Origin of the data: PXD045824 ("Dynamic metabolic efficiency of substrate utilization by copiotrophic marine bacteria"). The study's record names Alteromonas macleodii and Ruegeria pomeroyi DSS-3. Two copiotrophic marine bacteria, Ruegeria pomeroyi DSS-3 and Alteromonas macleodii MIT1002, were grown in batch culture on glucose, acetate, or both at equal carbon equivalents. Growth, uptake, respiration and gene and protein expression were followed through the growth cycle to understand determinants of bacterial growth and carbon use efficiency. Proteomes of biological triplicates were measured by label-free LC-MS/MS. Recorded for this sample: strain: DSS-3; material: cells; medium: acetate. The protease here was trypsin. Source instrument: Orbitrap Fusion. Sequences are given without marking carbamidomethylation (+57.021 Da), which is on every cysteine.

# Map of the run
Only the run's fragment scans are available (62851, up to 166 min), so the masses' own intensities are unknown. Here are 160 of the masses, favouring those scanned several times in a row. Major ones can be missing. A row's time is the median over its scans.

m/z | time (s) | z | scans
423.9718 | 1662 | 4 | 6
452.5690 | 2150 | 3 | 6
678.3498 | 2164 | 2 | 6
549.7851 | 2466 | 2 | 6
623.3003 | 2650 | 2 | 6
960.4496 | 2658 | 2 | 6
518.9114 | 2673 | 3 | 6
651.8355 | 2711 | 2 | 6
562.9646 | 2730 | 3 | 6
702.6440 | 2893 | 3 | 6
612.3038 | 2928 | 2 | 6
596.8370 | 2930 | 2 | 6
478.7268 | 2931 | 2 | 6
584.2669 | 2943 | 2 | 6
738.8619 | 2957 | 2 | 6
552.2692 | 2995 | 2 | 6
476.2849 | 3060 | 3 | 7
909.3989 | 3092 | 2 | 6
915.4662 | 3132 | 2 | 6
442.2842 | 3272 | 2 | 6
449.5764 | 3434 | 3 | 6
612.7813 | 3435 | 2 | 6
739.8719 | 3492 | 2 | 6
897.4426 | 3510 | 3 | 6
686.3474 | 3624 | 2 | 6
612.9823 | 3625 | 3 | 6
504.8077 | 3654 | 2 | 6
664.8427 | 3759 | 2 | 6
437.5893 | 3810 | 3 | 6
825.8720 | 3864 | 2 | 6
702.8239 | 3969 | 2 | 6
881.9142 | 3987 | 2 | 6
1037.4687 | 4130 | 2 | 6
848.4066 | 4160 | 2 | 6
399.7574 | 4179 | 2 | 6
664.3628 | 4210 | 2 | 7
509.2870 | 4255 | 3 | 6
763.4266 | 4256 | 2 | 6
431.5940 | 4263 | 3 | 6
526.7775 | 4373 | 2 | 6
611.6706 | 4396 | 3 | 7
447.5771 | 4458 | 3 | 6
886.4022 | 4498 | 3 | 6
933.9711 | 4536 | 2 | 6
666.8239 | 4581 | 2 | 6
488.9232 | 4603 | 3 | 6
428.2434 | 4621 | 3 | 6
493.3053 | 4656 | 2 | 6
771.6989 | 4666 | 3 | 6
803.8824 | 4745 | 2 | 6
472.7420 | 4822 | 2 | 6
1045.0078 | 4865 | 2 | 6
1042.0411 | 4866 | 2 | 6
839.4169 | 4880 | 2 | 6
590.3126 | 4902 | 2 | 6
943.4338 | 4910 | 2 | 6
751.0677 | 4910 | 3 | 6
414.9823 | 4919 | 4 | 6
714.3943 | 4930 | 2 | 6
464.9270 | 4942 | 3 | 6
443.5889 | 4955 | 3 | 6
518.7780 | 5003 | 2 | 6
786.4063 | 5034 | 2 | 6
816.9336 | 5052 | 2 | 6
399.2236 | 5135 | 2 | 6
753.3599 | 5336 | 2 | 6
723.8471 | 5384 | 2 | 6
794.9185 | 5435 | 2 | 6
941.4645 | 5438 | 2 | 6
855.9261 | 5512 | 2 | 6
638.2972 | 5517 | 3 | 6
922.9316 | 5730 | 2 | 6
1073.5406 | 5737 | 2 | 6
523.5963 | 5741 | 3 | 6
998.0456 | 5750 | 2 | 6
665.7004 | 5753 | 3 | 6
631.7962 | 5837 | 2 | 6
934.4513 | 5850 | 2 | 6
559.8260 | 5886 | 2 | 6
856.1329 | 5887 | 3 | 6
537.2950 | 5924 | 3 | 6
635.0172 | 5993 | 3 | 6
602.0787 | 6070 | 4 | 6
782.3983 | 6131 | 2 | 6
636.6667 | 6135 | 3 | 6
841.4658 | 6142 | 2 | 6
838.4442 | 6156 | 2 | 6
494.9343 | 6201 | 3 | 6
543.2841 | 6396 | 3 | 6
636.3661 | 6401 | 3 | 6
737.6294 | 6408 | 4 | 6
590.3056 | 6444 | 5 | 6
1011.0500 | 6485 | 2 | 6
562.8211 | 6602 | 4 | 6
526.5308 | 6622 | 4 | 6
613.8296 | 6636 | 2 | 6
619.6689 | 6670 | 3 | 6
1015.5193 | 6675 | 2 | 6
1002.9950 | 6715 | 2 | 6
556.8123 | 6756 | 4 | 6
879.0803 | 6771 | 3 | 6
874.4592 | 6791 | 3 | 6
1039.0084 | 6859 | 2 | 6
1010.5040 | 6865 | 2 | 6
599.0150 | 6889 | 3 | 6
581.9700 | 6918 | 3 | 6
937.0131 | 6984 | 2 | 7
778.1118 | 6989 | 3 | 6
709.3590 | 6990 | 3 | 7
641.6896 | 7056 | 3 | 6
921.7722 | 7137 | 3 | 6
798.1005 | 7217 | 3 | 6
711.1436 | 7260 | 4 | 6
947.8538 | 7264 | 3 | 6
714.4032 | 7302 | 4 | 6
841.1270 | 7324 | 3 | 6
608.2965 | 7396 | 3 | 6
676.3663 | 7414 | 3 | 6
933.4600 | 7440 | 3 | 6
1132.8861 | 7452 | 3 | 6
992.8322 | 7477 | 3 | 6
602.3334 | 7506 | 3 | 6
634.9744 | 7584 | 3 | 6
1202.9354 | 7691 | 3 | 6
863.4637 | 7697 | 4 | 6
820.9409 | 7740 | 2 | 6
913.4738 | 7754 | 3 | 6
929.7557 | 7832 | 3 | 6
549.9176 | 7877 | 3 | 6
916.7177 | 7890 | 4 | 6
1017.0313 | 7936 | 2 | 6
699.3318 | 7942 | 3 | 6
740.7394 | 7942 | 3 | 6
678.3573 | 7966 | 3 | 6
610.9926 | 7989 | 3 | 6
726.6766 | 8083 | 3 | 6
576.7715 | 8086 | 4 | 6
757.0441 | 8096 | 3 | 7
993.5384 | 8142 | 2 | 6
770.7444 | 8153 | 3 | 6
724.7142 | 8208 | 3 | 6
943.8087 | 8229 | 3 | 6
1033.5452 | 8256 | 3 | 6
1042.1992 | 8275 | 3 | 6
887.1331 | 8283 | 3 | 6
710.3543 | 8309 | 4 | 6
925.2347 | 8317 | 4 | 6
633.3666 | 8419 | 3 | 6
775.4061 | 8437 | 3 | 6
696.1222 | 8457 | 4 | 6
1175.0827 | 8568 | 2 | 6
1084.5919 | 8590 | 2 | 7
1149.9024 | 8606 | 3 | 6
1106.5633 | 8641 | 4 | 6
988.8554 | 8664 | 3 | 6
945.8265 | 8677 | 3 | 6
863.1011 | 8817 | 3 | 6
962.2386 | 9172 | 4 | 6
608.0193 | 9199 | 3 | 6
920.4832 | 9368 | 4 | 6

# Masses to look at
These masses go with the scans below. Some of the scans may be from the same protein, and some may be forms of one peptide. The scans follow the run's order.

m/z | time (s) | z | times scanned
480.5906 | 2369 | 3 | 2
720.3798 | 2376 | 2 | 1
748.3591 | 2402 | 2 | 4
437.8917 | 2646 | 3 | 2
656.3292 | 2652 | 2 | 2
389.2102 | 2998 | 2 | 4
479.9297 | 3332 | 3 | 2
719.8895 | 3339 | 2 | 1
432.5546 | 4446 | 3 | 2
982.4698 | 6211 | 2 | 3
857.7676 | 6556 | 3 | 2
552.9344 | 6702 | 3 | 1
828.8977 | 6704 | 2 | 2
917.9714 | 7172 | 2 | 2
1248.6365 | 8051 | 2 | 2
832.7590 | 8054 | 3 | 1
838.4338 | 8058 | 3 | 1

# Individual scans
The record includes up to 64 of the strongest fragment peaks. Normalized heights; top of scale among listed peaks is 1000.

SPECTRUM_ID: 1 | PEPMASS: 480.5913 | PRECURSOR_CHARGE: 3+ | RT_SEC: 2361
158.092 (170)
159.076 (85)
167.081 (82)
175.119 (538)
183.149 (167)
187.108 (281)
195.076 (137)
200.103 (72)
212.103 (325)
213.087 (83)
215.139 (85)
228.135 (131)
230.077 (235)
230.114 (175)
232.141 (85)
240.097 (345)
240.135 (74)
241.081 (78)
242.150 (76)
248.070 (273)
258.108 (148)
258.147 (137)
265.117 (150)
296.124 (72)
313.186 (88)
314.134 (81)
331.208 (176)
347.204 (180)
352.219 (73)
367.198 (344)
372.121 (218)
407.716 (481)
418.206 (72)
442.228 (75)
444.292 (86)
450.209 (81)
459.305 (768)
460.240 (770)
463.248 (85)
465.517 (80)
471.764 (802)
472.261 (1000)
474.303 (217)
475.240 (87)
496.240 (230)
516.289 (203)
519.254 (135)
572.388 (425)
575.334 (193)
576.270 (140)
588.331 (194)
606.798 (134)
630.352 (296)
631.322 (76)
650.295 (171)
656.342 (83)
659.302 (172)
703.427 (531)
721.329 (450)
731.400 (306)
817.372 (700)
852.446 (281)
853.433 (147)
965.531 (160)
Hits:
#1 KVSCLTYKPSEK | firm
Protein: Acetolactate synthase (ilvB, Q3V7J4)
Assignments: 258.15 = y(2)-H2O, 367.20 = y(6)-H2O++, 418.21 = b(7)-NH3++, 442.23 = y(4)-H2O, 460.24 = y(4), 475.24 = b(4), 588.33 = y(5), 606.80 = y(10)++, 656.34 = y(11)++, 852.45 = y(7), 965.53 = y(8)
Probably co-isolated: AAGTYEGYK (2+, m/z 480.23): 200.10 = b(3), 496.24 = y(4), 659.30 = y(5), 817.37 = y(7)

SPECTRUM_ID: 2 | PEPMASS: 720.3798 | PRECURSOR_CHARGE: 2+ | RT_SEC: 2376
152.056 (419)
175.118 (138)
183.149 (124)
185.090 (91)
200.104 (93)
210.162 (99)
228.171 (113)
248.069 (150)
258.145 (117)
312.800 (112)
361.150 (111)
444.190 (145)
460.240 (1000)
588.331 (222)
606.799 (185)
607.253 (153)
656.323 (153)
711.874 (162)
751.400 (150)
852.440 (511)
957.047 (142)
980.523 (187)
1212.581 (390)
The same neutral mass as scan 1, in a different charge state and at about the same time. Shared peaks include that scan's y(4), y(5) and y(10)++.
Hits:
#1 KVSCLTYKPSEK | good
Protein: Acetolactate synthase (ilvB, Q3V7J4)
Assignments: 185.09 = PS internal, 210.16 = b(2)-H2O, 228.17 = b(2), 248.07 = SC internal, 258.15 = y(2)-H2O, 460.24 = y(4), 588.33 = y(5), 606.80 = y(10)++, 656.32 = y(11)++, 711.87 = precursor-NH3++, 751.40 = y(6), 852.44 = b(7), 980.52 = b(8), 1212.58 = y(10)

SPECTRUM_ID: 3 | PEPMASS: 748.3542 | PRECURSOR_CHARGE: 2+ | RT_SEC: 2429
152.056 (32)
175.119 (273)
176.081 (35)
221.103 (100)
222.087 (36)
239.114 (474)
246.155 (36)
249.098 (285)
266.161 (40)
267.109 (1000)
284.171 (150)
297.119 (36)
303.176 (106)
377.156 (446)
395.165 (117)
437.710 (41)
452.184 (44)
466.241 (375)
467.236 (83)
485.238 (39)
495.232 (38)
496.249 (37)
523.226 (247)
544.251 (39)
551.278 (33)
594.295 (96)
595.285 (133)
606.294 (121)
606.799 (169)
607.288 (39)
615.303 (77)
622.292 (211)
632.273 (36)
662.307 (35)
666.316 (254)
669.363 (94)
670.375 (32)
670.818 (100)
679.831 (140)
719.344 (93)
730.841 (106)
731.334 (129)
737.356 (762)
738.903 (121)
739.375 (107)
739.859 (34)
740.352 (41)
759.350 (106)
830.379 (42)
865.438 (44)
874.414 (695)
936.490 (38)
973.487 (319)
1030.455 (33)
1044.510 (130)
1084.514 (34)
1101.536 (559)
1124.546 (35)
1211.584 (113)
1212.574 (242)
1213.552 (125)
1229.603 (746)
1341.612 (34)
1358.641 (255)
Hits:
#1 HEQGAVHAAEGYAR | firm
Protein: Acetolactate synthase (ilvB, Q3V7J4)
Assignments: 175.12 = y(1), 239.11 = a(2), 246.16 = y(2), 249.10 = b(2)-H2O, 267.11 = b(2), 377.16 = b(3)-H2O, 395.17 = b(3), 437.71 = y(8)++, 452.18 = b(4), 466.24 = y(4), 495.23 = a(5), 523.23 = b(5), 544.25 = b(11)++, 551.28 = y(11)++, 594.30 = a(6), 595.29 = y(5), 606.29 = y(12)-H2O++, 606.80 = y(12)-NH3++, 615.30 = y(12)++, 622.29 = b(6), 666.32 = y(6), 670.82 = y(13)-H2O++, 679.83 = y(13)++, 719.34 = y(7)-H2O, 737.36 = y(7), 759.35 = b(7), 830.38 = b(8), 874.41 = y(8), 973.49 = y(9), 1030.46 = b(10), 1044.51 = y(10), 1084.51 = y(11)-NH3, 1101.54 = y(11), 1211.58 = y(12)-H2O, 1212.57 = y(12)-NH3, 1229.60 = y(12), 1341.61 = y(13)-NH3, 1358.64 = y(13)

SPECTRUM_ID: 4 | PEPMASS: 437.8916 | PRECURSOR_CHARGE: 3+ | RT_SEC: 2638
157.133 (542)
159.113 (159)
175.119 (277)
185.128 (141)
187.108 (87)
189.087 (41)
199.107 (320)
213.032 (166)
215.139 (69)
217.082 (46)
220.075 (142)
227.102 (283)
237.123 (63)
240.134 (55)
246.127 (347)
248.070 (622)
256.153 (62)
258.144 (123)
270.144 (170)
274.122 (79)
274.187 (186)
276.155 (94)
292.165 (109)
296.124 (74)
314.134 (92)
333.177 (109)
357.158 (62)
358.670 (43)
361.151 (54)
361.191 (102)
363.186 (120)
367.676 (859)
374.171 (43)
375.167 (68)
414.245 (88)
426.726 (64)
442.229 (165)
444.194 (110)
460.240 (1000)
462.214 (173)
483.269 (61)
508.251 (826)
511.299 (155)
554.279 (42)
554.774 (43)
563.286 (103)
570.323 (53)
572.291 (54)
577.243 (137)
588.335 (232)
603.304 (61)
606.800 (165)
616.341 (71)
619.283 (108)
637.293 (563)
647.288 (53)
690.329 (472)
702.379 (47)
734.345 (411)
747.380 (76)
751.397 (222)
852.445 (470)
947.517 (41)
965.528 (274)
Compared with scan 2, this peptide measures about 128.09 Da lighter. The peaks in common include scan 2's y(4), y(5), y(6) and y(10)++.
Hits:
#1 VSCLTYKPSEK | firm
Protein: Acetolactate synthase (ilvB, Q3V7J4)
Assignments: 159.11 = a(2), 187.11 = b(2), 258.14 = y(2)-H2O, 276.16 = y(2), 296.12 = PSE-H2O internal, 314.13 = PSE internal, 357.16 = CLT-H2O internal, 363.19 = y(3), 375.17 = CLT internal, 442.23 = y(4)-H2O, 460.24 = y(4), 483.27 = y(8)++, 554.28 = y(9)-H2O++, 554.77 = y(9)-NH3++, 563.29 = y(9)++, 570.32 = y(5)-H2O, 588.34 = y(5), 606.80 = y(10)++, 751.40 = y(6), 947.52 = y(8)-H2O, 965.53 = y(8)

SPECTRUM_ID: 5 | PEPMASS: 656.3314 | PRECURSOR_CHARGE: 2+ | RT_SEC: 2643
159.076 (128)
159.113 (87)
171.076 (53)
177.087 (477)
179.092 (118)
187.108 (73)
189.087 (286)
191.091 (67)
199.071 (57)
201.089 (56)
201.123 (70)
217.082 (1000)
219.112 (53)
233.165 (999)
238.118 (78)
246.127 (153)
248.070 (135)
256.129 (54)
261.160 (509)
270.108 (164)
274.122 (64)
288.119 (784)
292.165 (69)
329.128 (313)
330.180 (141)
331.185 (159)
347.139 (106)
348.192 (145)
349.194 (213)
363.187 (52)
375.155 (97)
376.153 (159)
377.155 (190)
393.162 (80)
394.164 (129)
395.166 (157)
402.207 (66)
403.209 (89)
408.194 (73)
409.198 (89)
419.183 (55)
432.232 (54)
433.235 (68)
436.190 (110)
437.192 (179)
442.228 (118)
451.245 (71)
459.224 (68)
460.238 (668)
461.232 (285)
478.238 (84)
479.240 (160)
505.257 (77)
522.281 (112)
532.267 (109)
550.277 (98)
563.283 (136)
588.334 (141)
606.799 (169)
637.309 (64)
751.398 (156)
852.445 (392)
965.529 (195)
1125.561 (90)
The same neutral mass as scan 4, in a different charge state and at about the same time. Recurring here: scan 4's b(2), y(3), y(4), y(5), y(6), y(8), y(9)++ and y(10)++.
Hits:
#1 VSCLTYKPSEK | firm
Protein: Acetolactate synthase (ilvB, Q3V7J4)
Assignments: 159.11 = a(2), 187.11 = b(2), 329.13 = b(3)-H2O, 347.14 = b(3), 363.19 = y(3), 442.23 = y(4)-H2O, 460.24 = y(4), 563.28 = y(9)++, 588.33 = y(5), 606.80 = y(10)++, 751.40 = y(6), 965.53 = y(8), 1125.56 = y(9)

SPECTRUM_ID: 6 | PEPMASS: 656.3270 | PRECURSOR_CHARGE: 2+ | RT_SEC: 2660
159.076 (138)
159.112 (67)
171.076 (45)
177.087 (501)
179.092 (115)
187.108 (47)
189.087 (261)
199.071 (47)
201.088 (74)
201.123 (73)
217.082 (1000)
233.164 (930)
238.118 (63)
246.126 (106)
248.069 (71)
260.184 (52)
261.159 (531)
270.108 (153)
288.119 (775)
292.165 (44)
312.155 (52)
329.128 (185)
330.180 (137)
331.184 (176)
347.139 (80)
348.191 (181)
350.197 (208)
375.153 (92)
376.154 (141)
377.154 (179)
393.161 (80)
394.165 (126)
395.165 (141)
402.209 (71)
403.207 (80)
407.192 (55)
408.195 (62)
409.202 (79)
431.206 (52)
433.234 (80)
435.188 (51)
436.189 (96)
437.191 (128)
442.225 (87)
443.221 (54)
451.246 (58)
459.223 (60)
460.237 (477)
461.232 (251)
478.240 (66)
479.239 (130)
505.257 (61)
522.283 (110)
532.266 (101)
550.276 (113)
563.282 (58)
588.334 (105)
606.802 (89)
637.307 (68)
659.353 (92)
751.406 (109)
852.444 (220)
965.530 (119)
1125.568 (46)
The same precursor as scan 5 and at about the same time. The peaks in common include that scan's b(3), y(4), y(5), y(6), y(8), y(9), y(9)++ and y(10)++.
Hits:
#1 VSCLTYKPSEK | good
Protein: Acetolactate synthase (ilvB, Q3V7J4)
Assignments: 159.11 = a(2), 187.11 = b(2), 329.13 = b(3)-H2O, 347.14 = b(3), 442.23 = y(4)-H2O, 443.22 = y(4)-NH3, 460.24 = y(4), 563.28 = y(9)++, 588.33 = y(5), 606.80 = y(10)++, 751.41 = y(6), 852.44 = b(7), 965.53 = y(8), 1125.57 = y(9)

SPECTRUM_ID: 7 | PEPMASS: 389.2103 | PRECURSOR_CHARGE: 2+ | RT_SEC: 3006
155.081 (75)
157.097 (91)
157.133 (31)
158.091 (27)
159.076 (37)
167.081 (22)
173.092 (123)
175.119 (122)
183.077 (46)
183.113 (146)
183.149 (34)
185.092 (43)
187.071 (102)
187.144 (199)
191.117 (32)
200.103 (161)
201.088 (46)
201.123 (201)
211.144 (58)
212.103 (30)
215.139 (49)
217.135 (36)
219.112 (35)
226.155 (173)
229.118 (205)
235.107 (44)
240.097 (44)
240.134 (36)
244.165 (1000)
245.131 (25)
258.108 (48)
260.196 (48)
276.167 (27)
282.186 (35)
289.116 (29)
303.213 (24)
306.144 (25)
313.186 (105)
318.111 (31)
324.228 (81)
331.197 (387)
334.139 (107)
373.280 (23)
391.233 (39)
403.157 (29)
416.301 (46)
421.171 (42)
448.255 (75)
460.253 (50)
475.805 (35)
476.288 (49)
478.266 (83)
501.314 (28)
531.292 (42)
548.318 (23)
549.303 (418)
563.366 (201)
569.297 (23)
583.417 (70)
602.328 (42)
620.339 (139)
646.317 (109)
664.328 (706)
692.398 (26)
Hits:
#1 IDAFSPK | firm
Protein: Acetolactate synthase (ilvB, Q3V7J4)
Assignments: 157.10 = SP-CO internal, 159.08 = DA-CO internal, 167.08 = SP-H2O internal, 185.09 = SP internal, 187.07 = DA internal, 191.12 = AF-CO internal, 201.12 = a(2), 219.11 = AF internal, 226.16 = y(2)-H2O, 229.12 = b(2), 235.11 = FS internal, 244.17 = y(2), 306.14 = AFS internal, 313.19 = y(3)-H2O, 331.20 = y(3), 334.14 = DAF internal, 421.17 = DAFS internal, 460.25 = y(4)-H2O, 478.27 = y(4), 531.29 = y(5)-H2O, 549.30 = y(5), 646.32 = y(6)-H2O, 664.33 = y(6)

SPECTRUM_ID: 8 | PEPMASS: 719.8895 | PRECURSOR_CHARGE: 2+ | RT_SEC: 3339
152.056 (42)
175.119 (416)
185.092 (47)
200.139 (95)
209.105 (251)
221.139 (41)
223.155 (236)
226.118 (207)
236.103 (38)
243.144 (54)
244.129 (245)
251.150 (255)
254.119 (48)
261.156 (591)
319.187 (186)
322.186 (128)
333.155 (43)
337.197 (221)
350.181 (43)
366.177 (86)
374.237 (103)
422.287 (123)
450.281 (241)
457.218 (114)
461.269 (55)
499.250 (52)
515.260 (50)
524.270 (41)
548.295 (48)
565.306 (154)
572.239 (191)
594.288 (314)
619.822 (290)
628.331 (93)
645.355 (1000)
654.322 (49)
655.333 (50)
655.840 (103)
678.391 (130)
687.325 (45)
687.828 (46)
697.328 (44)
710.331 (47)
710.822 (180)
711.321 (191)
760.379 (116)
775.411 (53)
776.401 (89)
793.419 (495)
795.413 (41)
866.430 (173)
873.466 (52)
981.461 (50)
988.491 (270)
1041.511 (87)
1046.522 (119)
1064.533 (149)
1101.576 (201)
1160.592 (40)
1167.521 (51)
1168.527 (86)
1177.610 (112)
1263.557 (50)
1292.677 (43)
Hits:
#1 KAHIDIDPSSINK selected as M+1 | firm
Protein: Acetolactate synthase (ilvB, Q3V7J4)
Assignments: 185.09 = PS internal, 200.14 = b(2), 223.16 = HI-CO internal, 243.14 = y(2)-H2O, 244.13 = y(2)-NH3, 251.15 = HI internal, 261.16 = y(2), 319.19 = b(3)-H2O, 322.19 = AHI internal, 337.20 = b(3), 366.18 = HID internal, 374.24 = y(3), 422.29 = a(4), 450.28 = b(4), 461.27 = y(4), 499.25 = PSSIN internal, 548.30 = y(5), 565.31 = b(5), 619.82 = y(11)++, 628.33 = y(6)-NH3, 645.36 = y(6), 655.33 = y(12)++, 655.84 = y(12)++ isotope, 678.39 = b(6), 760.38 = y(7), 775.41 = b(7)-H2O, 776.40 = b(7)-NH3, 793.42 = b(7), 873.47 = y(8), 988.49 = y(9), 1046.52 = b(10)-H2O, 1064.53 = b(10), 1101.58 = y(10), 1160.59 = b(11)-NH3, 1177.61 = b(11)

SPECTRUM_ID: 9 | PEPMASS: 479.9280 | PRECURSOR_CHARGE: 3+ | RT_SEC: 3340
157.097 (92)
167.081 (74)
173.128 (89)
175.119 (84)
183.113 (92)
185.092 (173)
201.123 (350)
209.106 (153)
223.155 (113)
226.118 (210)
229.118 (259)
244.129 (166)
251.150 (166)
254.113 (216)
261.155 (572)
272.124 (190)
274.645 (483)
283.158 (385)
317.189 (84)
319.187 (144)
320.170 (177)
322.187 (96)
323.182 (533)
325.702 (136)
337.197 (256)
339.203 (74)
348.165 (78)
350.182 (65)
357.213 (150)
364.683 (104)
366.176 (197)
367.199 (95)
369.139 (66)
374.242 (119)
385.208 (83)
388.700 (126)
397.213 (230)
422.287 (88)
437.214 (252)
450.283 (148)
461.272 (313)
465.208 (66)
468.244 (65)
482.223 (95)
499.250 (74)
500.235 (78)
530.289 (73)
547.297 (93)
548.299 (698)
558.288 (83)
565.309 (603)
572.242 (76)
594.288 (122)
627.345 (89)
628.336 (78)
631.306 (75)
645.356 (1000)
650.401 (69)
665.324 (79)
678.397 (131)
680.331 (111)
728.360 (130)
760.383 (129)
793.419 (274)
Hits:
#1 KAHIDIDPSSINK | firm
Protein: Acetolactate synthase (ilvB, Q3V7J4)
Assignments: 157.10 = PS-CO internal, 167.08 = PS-H2O internal, 173.13 = SI-CO internal, 183.11 = b(2)-NH3, 185.09 = PS internal, 201.12 = SI internal, 223.16 = HI-CO internal, 229.12 = ID internal, 244.13 = y(2)-NH3, 251.15 = HI internal, 254.11 = PSS-H2O internal, 261.16 = y(2), 272.12 = PSS internal, 274.65 = b(5)-NH3++, 283.16 = b(5)++, 319.19 = b(3)-H2O, 320.17 = b(3)-NH3, 322.19 = AHI internal, 323.18 = y(6)++, 337.20 = b(3), 357.21 = y(3)-NH3, 366.18 = HID internal, 374.24 = y(3), 385.21 = PSSI internal, 388.70 = b(7)-NH3++, 397.21 = b(7)++, 422.29 = a(4), 437.21 = AHID internal, 450.28 = b(4), 461.27 = y(4), 499.25 = PSSIN internal, 530.29 = y(5)-H2O, 547.30 = b(5)-H2O, 548.30 = y(5), 565.31 = b(5), 627.35 = y(6)-H2O, 628.34 = y(6)-NH3, 645.36 = y(6), 650.40 = a(6), 678.40 = b(6), 760.38 = y(7), 793.42 = b(7)

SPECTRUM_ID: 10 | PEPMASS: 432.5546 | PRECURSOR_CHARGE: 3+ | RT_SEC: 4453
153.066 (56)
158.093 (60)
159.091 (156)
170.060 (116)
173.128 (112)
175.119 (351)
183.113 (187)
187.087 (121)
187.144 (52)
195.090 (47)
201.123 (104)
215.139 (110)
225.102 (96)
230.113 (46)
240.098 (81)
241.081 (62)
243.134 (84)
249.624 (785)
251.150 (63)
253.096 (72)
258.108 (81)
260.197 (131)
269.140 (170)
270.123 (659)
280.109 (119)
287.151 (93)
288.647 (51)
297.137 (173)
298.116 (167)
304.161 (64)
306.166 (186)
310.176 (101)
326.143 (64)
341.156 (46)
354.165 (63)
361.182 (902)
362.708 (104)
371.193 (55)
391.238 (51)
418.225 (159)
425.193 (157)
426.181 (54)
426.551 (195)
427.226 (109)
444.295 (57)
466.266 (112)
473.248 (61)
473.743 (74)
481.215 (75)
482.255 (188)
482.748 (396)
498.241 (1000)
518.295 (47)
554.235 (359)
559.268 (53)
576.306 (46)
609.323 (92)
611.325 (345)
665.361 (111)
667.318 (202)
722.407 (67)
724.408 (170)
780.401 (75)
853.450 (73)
Hits:
#1 QWQELLHGER | firm
Protein: Acetolactate synthase (ilvB, Q3V7J4)
Assignments: 158.09 = y(1)-NH3, 159.09 = imm. W, 175.12 = y(1), 215.14 = EL-CO internal, 230.11 = QE-CO internal, 240.10 = QE-H2O internal, 243.13 = EL internal, 249.62 = y(4)++, 251.15 = LH internal, 258.11 = QE internal, 287.15 = a(2), 297.14 = b(2)-H2O, 298.12 = b(2)-NH3, 304.16 = y(2), 306.17 = y(5)++, 361.18 = y(3), 362.71 = y(6)++, 371.19 = QEL internal, 418.23 = y(7)-H2O++, 425.19 = b(3)-H2O, 426.18 = b(3)-NH3, 426.55 = precursor-H2O+++, 427.23 = y(7)++, 481.22 = y(4)-NH3, 482.26 = y(8)-H2O++, 482.75 = y(8)-NH3++, 498.24 = y(4), 554.24 = b(4)-H2O, 611.33 = y(5), 667.32 = b(5)-H2O, 724.41 = y(6), 780.40 = b(6)-H2O, 853.45 = y(7)

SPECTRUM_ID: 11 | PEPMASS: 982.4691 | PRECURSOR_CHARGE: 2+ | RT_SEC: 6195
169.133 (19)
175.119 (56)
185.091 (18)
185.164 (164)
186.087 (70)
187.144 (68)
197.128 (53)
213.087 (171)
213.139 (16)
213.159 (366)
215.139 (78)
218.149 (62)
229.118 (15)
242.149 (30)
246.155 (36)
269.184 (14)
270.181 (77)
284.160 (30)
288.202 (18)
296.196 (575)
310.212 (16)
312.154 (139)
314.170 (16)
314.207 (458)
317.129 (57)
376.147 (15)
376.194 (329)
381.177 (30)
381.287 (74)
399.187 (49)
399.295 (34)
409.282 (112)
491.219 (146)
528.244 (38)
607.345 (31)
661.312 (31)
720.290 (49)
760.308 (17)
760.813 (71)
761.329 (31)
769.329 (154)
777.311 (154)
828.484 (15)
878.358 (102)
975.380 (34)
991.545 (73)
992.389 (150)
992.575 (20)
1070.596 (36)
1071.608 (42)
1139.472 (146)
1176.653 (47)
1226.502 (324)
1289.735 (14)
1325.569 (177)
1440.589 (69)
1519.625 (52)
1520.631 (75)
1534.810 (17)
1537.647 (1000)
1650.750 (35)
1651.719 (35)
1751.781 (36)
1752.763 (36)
Hits:
#1 VLTLPDVSFNTGGGDDGSGR | firm
Protein: Iron-sulfur cluster-binding protein (SPO2041, Q5LRT3)
Assignments: 175.12 = y(1), 185.09 = PD-CO internal, 185.16 = a(2), 187.14 = LT-CO internal, 197.13 = LT-H2O internal, 213.09 = PD internal, 213.16 = b(2), 215.14 = LT internal, 296.20 = b(3)-H2O, 312.15 = PDV internal, 314.21 = b(3), 376.19 = y(4), 399.19 = PDVS internal, 409.28 = b(4)-H2O, 491.22 = y(5), 720.29 = y(8), 760.81 = y(16)-NH3++, 769.33 = y(16)++, 777.31 = y(9), 878.36 = y(10), 975.38 = y(11)-NH3, 1139.47 = y(12), 1226.50 = y(13), 1325.57 = y(14), 1440.59 = y(15), 1519.63 = y(16)-H2O, 1520.63 = y(16)-NH3, 1537.65 = y(16), 1751.78 = y(18)

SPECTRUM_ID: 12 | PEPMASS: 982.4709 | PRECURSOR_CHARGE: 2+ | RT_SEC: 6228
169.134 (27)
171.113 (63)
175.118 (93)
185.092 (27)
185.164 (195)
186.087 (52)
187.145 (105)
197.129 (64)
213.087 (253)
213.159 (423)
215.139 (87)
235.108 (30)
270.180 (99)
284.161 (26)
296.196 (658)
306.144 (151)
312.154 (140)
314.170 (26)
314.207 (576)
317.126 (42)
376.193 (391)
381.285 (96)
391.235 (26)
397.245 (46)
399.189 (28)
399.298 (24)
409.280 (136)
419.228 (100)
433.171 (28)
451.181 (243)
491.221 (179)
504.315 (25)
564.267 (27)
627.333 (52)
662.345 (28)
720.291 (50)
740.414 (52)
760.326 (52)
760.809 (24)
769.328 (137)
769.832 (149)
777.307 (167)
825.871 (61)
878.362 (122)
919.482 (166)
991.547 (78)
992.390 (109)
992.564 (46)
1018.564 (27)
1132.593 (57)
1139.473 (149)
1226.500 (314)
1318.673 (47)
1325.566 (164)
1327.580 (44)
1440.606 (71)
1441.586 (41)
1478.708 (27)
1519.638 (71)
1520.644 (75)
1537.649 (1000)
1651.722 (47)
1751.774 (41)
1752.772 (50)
The same precursor as scan 11. Recurring here: scan 11's y(10), y(12), y(13), y(14), y(15), y(16), y(16)++ and y(18).
Hits:
#1 VLTLPDVSFNTGGGDDGSGR | firm
Protein: Iron-sulfur cluster-binding protein (SPO2041, Q5LRT3)
Assignments: 175.12 = y(1), 185.09 = PD-CO internal, 185.16 = a(2), 187.15 = LT-CO internal, 197.13 = LT-H2O internal, 213.09 = PD internal, 213.16 = b(2), 215.14 = LT internal, 235.11 = SF internal, 296.20 = b(3)-H2O, 312.15 = PDV internal, 314.21 = b(3), 376.19 = y(4), 399.19 = PDVS internal, 409.28 = b(4)-H2O, 491.22 = y(5), 720.29 = y(8), 760.33 = y(16)-H2O++, 760.81 = y(16)-NH3++, 769.33 = y(16)++, 769.83 = y(16)++ isotope, 777.31 = y(9), 825.87 = y(17)++, 878.36 = y(10), 992.39 = y(11), 1139.47 = y(12), 1226.50 = y(13), 1325.57 = y(14), 1440.61 = y(15), 1519.64 = y(16)-H2O, 1520.64 = y(16)-H2O isotope, 1537.65 = y(16), 1751.77 = y(18), 1752.77 = y(18) isotope

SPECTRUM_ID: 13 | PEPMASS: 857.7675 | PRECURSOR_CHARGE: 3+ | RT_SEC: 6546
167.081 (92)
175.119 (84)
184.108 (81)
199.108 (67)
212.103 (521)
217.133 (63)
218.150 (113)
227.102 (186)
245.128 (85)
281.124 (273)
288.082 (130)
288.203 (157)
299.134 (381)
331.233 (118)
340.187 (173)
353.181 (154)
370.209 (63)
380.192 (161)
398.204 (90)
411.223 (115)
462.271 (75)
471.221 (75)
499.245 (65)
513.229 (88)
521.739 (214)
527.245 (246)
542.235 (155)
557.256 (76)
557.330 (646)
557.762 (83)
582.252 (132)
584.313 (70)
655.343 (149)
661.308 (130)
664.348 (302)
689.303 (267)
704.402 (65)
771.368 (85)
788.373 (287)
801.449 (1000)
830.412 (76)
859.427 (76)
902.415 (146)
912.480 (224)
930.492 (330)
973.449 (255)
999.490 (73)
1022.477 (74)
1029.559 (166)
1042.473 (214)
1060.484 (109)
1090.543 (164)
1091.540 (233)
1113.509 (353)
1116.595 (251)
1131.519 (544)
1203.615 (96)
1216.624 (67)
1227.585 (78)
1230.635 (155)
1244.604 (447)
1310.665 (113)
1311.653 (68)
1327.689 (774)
Hits:
#1 FQEHFVNASAIPNSVEPFPELAK | firm
Protein: Iron-sulfur cluster-binding protein (SPO2041, Q5LRT3)
Assignments: 184.11 = PN-CO internal, 199.11 = EP-CO internal, 212.10 = PN internal, 217.13 = PF-CO internal, 218.15 = y(2), 227.10 = EP internal, 245.13 = PF internal, 281.12 = PNS-H2O internal, 299.13 = PNS internal, 331.23 = y(3), 340.19 = PEL internal, 398.20 = PNSV internal, 411.22 = PELA internal, 471.22 = EPFP internal, 521.74 = b(9)-H2O++, 527.25 = PNSVE internal, 542.24 = b(4), 557.26 = b(10)-H2O++, 557.33 = y(5), 557.76 = b(10)-H2O++ isotope, 655.34 = y(12)-H2O++, 661.31 = a(5), 664.35 = y(12)++, 689.30 = b(5), 704.40 = y(6), 788.37 = b(6), 801.45 = y(7), 902.42 = b(7), 912.48 = y(8)-H2O, 930.49 = y(8), 973.45 = b(8), 1029.56 = y(9), 1042.47 = b(9)-H2O, 1060.48 = b(9), 1113.51 = b(10)-H2O, 1116.60 = y(10), 1131.52 = b(10), 1203.62 = y(22)-H2O++, 1227.59 = b(11)-NH3, 1230.64 = y(11), 1244.60 = b(11), 1310.67 = y(12)-NH3, 1327.69 = y(12)

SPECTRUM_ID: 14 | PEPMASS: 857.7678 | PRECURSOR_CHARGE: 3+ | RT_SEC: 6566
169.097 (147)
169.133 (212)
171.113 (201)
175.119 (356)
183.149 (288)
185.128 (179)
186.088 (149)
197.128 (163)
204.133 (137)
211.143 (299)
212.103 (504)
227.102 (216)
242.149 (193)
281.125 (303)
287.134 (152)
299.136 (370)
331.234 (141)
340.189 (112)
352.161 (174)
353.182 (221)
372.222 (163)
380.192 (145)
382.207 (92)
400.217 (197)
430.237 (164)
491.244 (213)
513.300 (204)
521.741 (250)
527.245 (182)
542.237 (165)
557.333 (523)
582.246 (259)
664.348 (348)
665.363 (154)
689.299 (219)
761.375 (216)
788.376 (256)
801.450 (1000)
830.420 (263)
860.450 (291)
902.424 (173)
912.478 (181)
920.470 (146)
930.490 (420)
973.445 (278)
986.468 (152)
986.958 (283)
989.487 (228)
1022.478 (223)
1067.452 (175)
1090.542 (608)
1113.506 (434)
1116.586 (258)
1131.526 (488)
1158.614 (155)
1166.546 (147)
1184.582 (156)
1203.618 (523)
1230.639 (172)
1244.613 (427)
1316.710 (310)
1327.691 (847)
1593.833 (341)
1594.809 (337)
Same precursor as scan 13 and at about the same time. Shared peaks include scan 13's y(3), y(5), y(7), y(8), y(10), y(11), y(12) and y(12)++.
Hits:
#1 FQEHFVNASAIPNSVEPFPELAK | firm
Protein: Iron-sulfur cluster-binding protein (SPO2041, Q5LRT3)
Assignments: 183.15 = IP-CO internal, 185.13 = AI internal, 186.09 = NA internal, 211.14 = IP internal, 212.10 = PN internal, 227.10 = EP internal, 281.13 = PNS-H2O internal, 299.14 = PNS internal, 331.23 = y(3), 340.19 = PEL internal, 521.74 = b(9)-H2O++, 527.25 = PNSVE internal, 542.24 = b(4), 557.33 = y(5), 664.35 = y(12)++, 689.30 = b(5), 788.38 = b(6), 801.45 = y(7), 902.42 = b(7), 912.48 = y(8)-H2O, 930.49 = y(8), 973.45 = b(8), 1113.51 = b(10)-H2O, 1116.59 = y(10), 1131.53 = b(10), 1203.62 = y(22)-H2O++, 1230.64 = y(11), 1244.61 = b(11), 1327.69 = y(12)

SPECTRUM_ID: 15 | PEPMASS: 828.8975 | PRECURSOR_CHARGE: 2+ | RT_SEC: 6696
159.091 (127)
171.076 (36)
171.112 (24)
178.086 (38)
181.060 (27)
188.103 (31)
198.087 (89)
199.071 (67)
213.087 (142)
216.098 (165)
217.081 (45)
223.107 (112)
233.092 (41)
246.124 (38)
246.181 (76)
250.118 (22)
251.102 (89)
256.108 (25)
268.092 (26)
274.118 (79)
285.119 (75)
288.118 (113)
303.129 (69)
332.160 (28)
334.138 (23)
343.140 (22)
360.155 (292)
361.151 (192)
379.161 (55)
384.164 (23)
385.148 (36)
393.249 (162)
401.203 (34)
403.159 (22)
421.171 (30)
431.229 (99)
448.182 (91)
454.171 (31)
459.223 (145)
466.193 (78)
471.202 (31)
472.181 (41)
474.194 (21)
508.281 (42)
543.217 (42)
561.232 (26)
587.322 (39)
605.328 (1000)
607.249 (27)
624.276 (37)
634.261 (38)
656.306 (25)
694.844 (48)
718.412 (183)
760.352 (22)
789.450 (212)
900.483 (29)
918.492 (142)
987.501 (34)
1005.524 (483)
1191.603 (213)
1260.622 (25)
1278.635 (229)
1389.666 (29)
Hits:
#1 YSQSWSEALPDFVK | firm
Protein: Acetolactate synthase (ilvB, Q3V7J4)
Assignments: 159.09 = imm. W, 188.10 = SQ-CO internal, 198.09 = SQ-H2O internal, 199.07 = SE-H2O internal, 213.09 = PD internal, 216.10 = SQ internal, 217.08 = SE internal, 223.11 = a(2), 233.09 = b(2)-H2O, 246.12 = SW-CO internal, 246.18 = y(2), 251.10 = b(2), 256.11 = SW-H2O internal, 274.12 = SW internal, 285.12 = SQS-H2O internal, 288.12 = SEA internal, 303.13 = SQS internal, 360.16 = PDF internal, 361.15 = b(3)-H2O, 379.16 = b(3), 385.15 = WSE-H2O internal, 393.25 = y(3), 401.20 = SEAL internal, 403.16 = WSE internal, 448.18 = b(4)-H2O, 459.22 = PDFV internal, 466.19 = b(4), 474.19 = WSEA internal, 508.28 = y(4), 587.32 = y(5)-H2O, 605.33 = y(5), 634.26 = b(5)-H2O, 694.84 = y(12)-H2O++, 718.41 = y(6), 789.45 = y(7), 900.48 = y(8)-H2O, 918.49 = y(8), 1005.52 = y(9), 1191.60 = y(10), 1260.62 = y(11)-H2O, 1278.64 = y(11), 1389.67 = y(12)-NH3

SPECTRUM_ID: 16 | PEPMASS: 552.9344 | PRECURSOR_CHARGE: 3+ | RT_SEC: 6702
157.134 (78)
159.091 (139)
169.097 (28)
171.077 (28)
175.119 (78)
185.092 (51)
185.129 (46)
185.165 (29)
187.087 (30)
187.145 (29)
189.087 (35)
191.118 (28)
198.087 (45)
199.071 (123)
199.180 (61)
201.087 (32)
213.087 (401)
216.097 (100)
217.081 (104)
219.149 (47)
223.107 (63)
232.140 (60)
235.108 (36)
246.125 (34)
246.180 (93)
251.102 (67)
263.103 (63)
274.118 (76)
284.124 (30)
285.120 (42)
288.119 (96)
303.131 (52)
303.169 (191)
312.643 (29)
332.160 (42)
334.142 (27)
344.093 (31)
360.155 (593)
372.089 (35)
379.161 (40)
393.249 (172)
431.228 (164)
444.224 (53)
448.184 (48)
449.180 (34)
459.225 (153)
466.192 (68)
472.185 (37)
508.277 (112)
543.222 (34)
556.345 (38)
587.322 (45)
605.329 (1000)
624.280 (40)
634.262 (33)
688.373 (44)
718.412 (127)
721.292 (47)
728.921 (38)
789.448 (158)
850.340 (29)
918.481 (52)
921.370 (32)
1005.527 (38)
The same neutral mass as scan 15, in a different charge state and at about the same time. Shared peaks include scan 15's b(4), y(2), y(3), y(4), y(5), y(6), y(7) and y(9).
Hits:
#1 YSQSWSEALPDFVK | firm
Protein: Acetolactate synthase (ilvB, Q3V7J4)
Assignments: 157.13 = AL-CO internal, 159.09 = imm. W, 185.09 = PD-CO internal, 185.13 = AL internal, 189.09 = SE-CO internal, 198.09 = SQ-H2O internal, 199.07 = SE-H2O internal, 201.09 = EA internal, 213.09 = PD internal, 216.10 = SQ internal, 217.08 = SE internal, 223.11 = a(2), 235.11 = DF-CO internal, 246.13 = SW-CO internal, 246.18 = y(2), 251.10 = b(2), 263.10 = DF internal, 274.12 = SW internal, 285.12 = SQS-H2O internal, 288.12 = SEA internal, 303.13 = SQS internal, 303.17 = y(5)++, 360.16 = PDF internal, 379.16 = b(3), 393.25 = y(3), 448.18 = b(4)-H2O, 459.23 = PDFV internal, 466.19 = b(4), 508.28 = y(4), 587.32 = y(5)-H2O, 605.33 = y(5), 634.26 = b(5)-H2O, 718.41 = y(6), 721.29 = b(6)-H2O, 789.45 = y(7), 850.34 = b(7)-H2O, 921.37 = b(8)-H2O, 1005.53 = y(9)

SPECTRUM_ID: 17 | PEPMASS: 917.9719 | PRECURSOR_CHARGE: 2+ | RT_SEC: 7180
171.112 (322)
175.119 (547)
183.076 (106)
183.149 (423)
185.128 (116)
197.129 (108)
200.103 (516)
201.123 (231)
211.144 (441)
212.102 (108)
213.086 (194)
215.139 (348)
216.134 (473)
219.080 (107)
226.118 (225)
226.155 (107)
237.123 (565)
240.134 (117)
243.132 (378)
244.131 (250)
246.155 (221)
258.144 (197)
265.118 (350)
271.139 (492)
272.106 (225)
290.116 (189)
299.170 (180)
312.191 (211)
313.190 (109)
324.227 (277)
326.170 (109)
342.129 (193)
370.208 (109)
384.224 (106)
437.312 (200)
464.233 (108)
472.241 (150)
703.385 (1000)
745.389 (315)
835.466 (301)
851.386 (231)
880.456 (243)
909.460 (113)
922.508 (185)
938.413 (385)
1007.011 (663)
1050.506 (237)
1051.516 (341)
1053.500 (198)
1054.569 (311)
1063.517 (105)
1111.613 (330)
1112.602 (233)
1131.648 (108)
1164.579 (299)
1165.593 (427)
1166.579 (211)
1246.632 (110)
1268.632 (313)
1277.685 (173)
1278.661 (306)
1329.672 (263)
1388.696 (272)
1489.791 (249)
Hits: no peptide assigned

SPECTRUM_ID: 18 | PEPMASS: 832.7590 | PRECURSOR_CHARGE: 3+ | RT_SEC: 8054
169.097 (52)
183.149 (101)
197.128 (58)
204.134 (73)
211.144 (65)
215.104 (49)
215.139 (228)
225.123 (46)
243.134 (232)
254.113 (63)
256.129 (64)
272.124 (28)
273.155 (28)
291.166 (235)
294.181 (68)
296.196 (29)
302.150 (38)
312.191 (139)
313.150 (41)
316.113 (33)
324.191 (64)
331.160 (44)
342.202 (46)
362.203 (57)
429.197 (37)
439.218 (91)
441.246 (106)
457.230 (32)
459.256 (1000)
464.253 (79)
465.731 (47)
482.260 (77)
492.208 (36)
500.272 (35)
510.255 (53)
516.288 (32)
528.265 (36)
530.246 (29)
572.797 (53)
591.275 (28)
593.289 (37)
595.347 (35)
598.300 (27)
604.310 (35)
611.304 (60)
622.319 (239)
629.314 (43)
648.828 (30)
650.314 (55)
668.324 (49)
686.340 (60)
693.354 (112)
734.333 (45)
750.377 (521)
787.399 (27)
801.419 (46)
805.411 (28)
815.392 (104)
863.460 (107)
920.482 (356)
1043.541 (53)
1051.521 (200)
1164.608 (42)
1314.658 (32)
Hits:
#1 ELVDATGFPITSTLMGLGAYPASGK | firm
Protein: Acetolactate synthase (ilvB, Q3V7J4)
Assignments: 169.10 = PA internal, 183.15 = PI-CO internal, 204.13 = y(2), 211.14 = PI internal, 215.10 = VD internal, 215.14 = a(2), 225.12 = b(2)-H2O, 243.13 = b(2), 256.13 = PAS internal, 273.16 = y(3)-H2O, 291.17 = y(3), 294.18 = PIT-H2O internal, 302.15 = GFP internal, 312.19 = PIT internal, 313.15 = PASG internal, 324.19 = b(3)-H2O, 342.20 = b(3), 362.20 = y(4), 439.22 = b(4)-H2O, 441.25 = y(5)-H2O, 457.23 = b(4), 459.26 = y(5), 500.27 = a(5), 510.26 = b(5)-H2O, 528.27 = b(5), 604.31 = y(6)-H2O, 611.30 = b(6)-H2O, 622.32 = y(6), 629.31 = b(6), 668.32 = b(7)-H2O, 686.34 = b(7), 693.35 = y(7), 750.38 = y(8), 815.39 = b(8)-H2O, 863.46 = y(9), 920.48 = y(10), 1043.54 = b(10), 1051.52 = y(11), 1164.61 = y(12), 1314.66 = b(13)-H2O

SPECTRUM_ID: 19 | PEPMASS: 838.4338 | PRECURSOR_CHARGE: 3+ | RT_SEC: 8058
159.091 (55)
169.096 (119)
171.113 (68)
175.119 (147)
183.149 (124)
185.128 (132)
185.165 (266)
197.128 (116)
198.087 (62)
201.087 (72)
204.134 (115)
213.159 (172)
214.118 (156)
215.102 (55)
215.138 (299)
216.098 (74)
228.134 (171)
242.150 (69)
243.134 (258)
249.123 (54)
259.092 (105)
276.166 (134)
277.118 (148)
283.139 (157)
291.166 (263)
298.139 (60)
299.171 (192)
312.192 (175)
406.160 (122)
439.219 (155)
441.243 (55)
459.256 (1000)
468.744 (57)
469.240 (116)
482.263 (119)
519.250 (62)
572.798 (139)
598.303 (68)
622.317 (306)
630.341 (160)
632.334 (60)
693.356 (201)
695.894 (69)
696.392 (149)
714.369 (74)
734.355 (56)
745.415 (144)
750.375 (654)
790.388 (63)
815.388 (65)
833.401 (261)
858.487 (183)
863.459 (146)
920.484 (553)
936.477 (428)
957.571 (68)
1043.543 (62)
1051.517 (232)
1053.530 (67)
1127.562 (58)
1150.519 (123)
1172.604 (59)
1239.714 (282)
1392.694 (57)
Hits:
#1 ELVDATGFPITSTLM(+15.99)GLGAYPASGK selected as M+1 | good
Protein: Acetolactate synthase (ilvB, Q3V7J4)
Assignments: 169.10 = PA internal, 171.11 = GL internal, 185.17 = LV-CO internal, 198.09 = ASG-H2O internal, 204.13 = y(2), 213.16 = LV internal, 215.10 = VD internal, 215.14 = a(2), 216.10 = ASG internal, 228.13 = GLG internal, 242.15 = LGA internal, 243.13 = b(2), 291.17 = y(3), 299.17 = GLGA internal, 312.19 = PIT internal, 439.22 = b(4)-H2O, 441.24 = y(5)-H2O, 459.26 = y(5), 622.32 = y(6), 693.36 = y(7), 750.38 = y(8), 815.39 = b(8)-H2O, 833.40 = b(8), 863.46 = y(9), 920.48 = y(10), 1043.54 = b(10)

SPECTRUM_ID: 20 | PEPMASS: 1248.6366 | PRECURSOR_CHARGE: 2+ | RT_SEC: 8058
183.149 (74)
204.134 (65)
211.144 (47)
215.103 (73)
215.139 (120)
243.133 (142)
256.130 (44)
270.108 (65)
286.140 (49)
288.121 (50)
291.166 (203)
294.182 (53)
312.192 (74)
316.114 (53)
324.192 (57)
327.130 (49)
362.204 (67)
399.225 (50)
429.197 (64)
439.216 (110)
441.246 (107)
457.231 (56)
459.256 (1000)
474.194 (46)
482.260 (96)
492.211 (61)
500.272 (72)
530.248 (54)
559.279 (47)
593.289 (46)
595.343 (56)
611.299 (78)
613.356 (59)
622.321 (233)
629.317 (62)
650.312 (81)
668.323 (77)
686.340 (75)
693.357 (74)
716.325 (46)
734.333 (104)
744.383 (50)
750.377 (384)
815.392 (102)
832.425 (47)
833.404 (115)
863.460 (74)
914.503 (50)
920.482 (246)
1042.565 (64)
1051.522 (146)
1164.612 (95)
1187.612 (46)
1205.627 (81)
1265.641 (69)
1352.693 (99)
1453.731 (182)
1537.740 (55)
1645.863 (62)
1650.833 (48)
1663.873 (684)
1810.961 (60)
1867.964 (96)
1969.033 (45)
The same neutral mass as scan 18, at another charge and at about the same time. The peaks in common include scan 18's y(5), y(6), y(7), y(8), y(9), y(10), y(11) and y(12).
Hits:
#1 ELVDATGFPITSTLMGLGAYPASGK | firm
Protein: Acetolactate synthase (ilvB, Q3V7J4)
Assignments: 183.15 = PI-CO internal, 204.13 = y(2), 211.14 = PI internal, 215.10 = VD internal, 215.14 = a(2), 243.13 = b(2), 256.13 = PAS internal, 270.11 = DAT-H2O internal, 286.14 = VDA internal, 288.12 = DAT internal, 291.17 = y(3), 294.18 = PIT-H2O internal, 312.19 = PIT internal, 324.19 = b(3)-H2O, 362.20 = y(4), 399.23 = LVDA internal, 439.22 = b(4)-H2O, 441.25 = y(5)-H2O, 457.23 = b(4), 459.26 = y(5), 500.27 = PITST internal, 611.30 = b(6)-H2O, 613.36 = PITSTL internal, 622.32 = y(6), 629.32 = b(6), 668.32 = b(7)-H2O, 686.34 = b(7), 693.36 = y(7), 750.38 = y(8), 815.39 = b(8)-H2O, 833.40 = b(8), 863.46 = y(9), 920.48 = y(10), 1051.52 = y(11), 1164.61 = y(12), 1265.64 = y(13), 1352.69 = y(14), 1453.73 = y(15), 1645.86 = y(17)-H2O, 1663.87 = y(17), 1810.96 = y(18), 1867.96 = y(19), 1969.03 = y(20)

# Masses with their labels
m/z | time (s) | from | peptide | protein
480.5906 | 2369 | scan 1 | KVSCLTYKPSEK | ilvB
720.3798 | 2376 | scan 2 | KVSCLTYKPSEK | ilvB
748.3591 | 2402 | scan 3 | HEQGAVHAAEGYAR | ilvB
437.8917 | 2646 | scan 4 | VSCLTYKPSEK | ilvB
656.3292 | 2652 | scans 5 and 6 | VSCLTYKPSEK | ilvB
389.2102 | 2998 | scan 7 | IDAFSPK | ilvB
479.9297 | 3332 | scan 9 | KAHIDIDPSSINK | ilvB
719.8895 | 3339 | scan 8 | KAHIDIDPSSINK selected as M+1 | ilvB
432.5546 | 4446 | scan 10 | QWQELLHGER | ilvB
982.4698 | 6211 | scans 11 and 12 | VLTLPDVSFNTGGGDDGSGR | Iron-sulfur cluster-binding protein (Q5LRT3)
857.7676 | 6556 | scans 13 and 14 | FQEHFVNASAIPNSVEPFPELAK | Iron-sulfur cluster-binding protein (Q5LRT3)
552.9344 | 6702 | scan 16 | YSQSWSEALPDFVK | ilvB
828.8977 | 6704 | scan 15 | YSQSWSEALPDFVK | ilvB
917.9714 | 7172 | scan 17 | unlabelled | -
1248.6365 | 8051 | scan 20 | ELVDATGFPITSTLMGLGAYPASGK | ilvB
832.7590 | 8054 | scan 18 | ELVDATGFPITSTLMGLGAYPASGK | ilvB
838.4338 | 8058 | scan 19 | ELVDATGFPITSTLM(+15.99)GLGAYPASGK selected as M+1 | ilvB

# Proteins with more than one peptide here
- Scans 1, 2, 3, 4, 5, 6, 7, 8, 9, 10, 15, 16, 18, 19 and 20: 8 peptides of Acetolactate synthase (ilvB, Q3V7J4). These scans cover residues 51-64, 228-252, 291-297, 300-312, 359-370 and 484-507 of its 583 residues.
- Scans 11, 12, 13 and 14: 2 peptides of Iron-sulfur cluster-binding protein (SPO2041, Q5LRT3). These scans cover residues 631-673 of its 679 residues.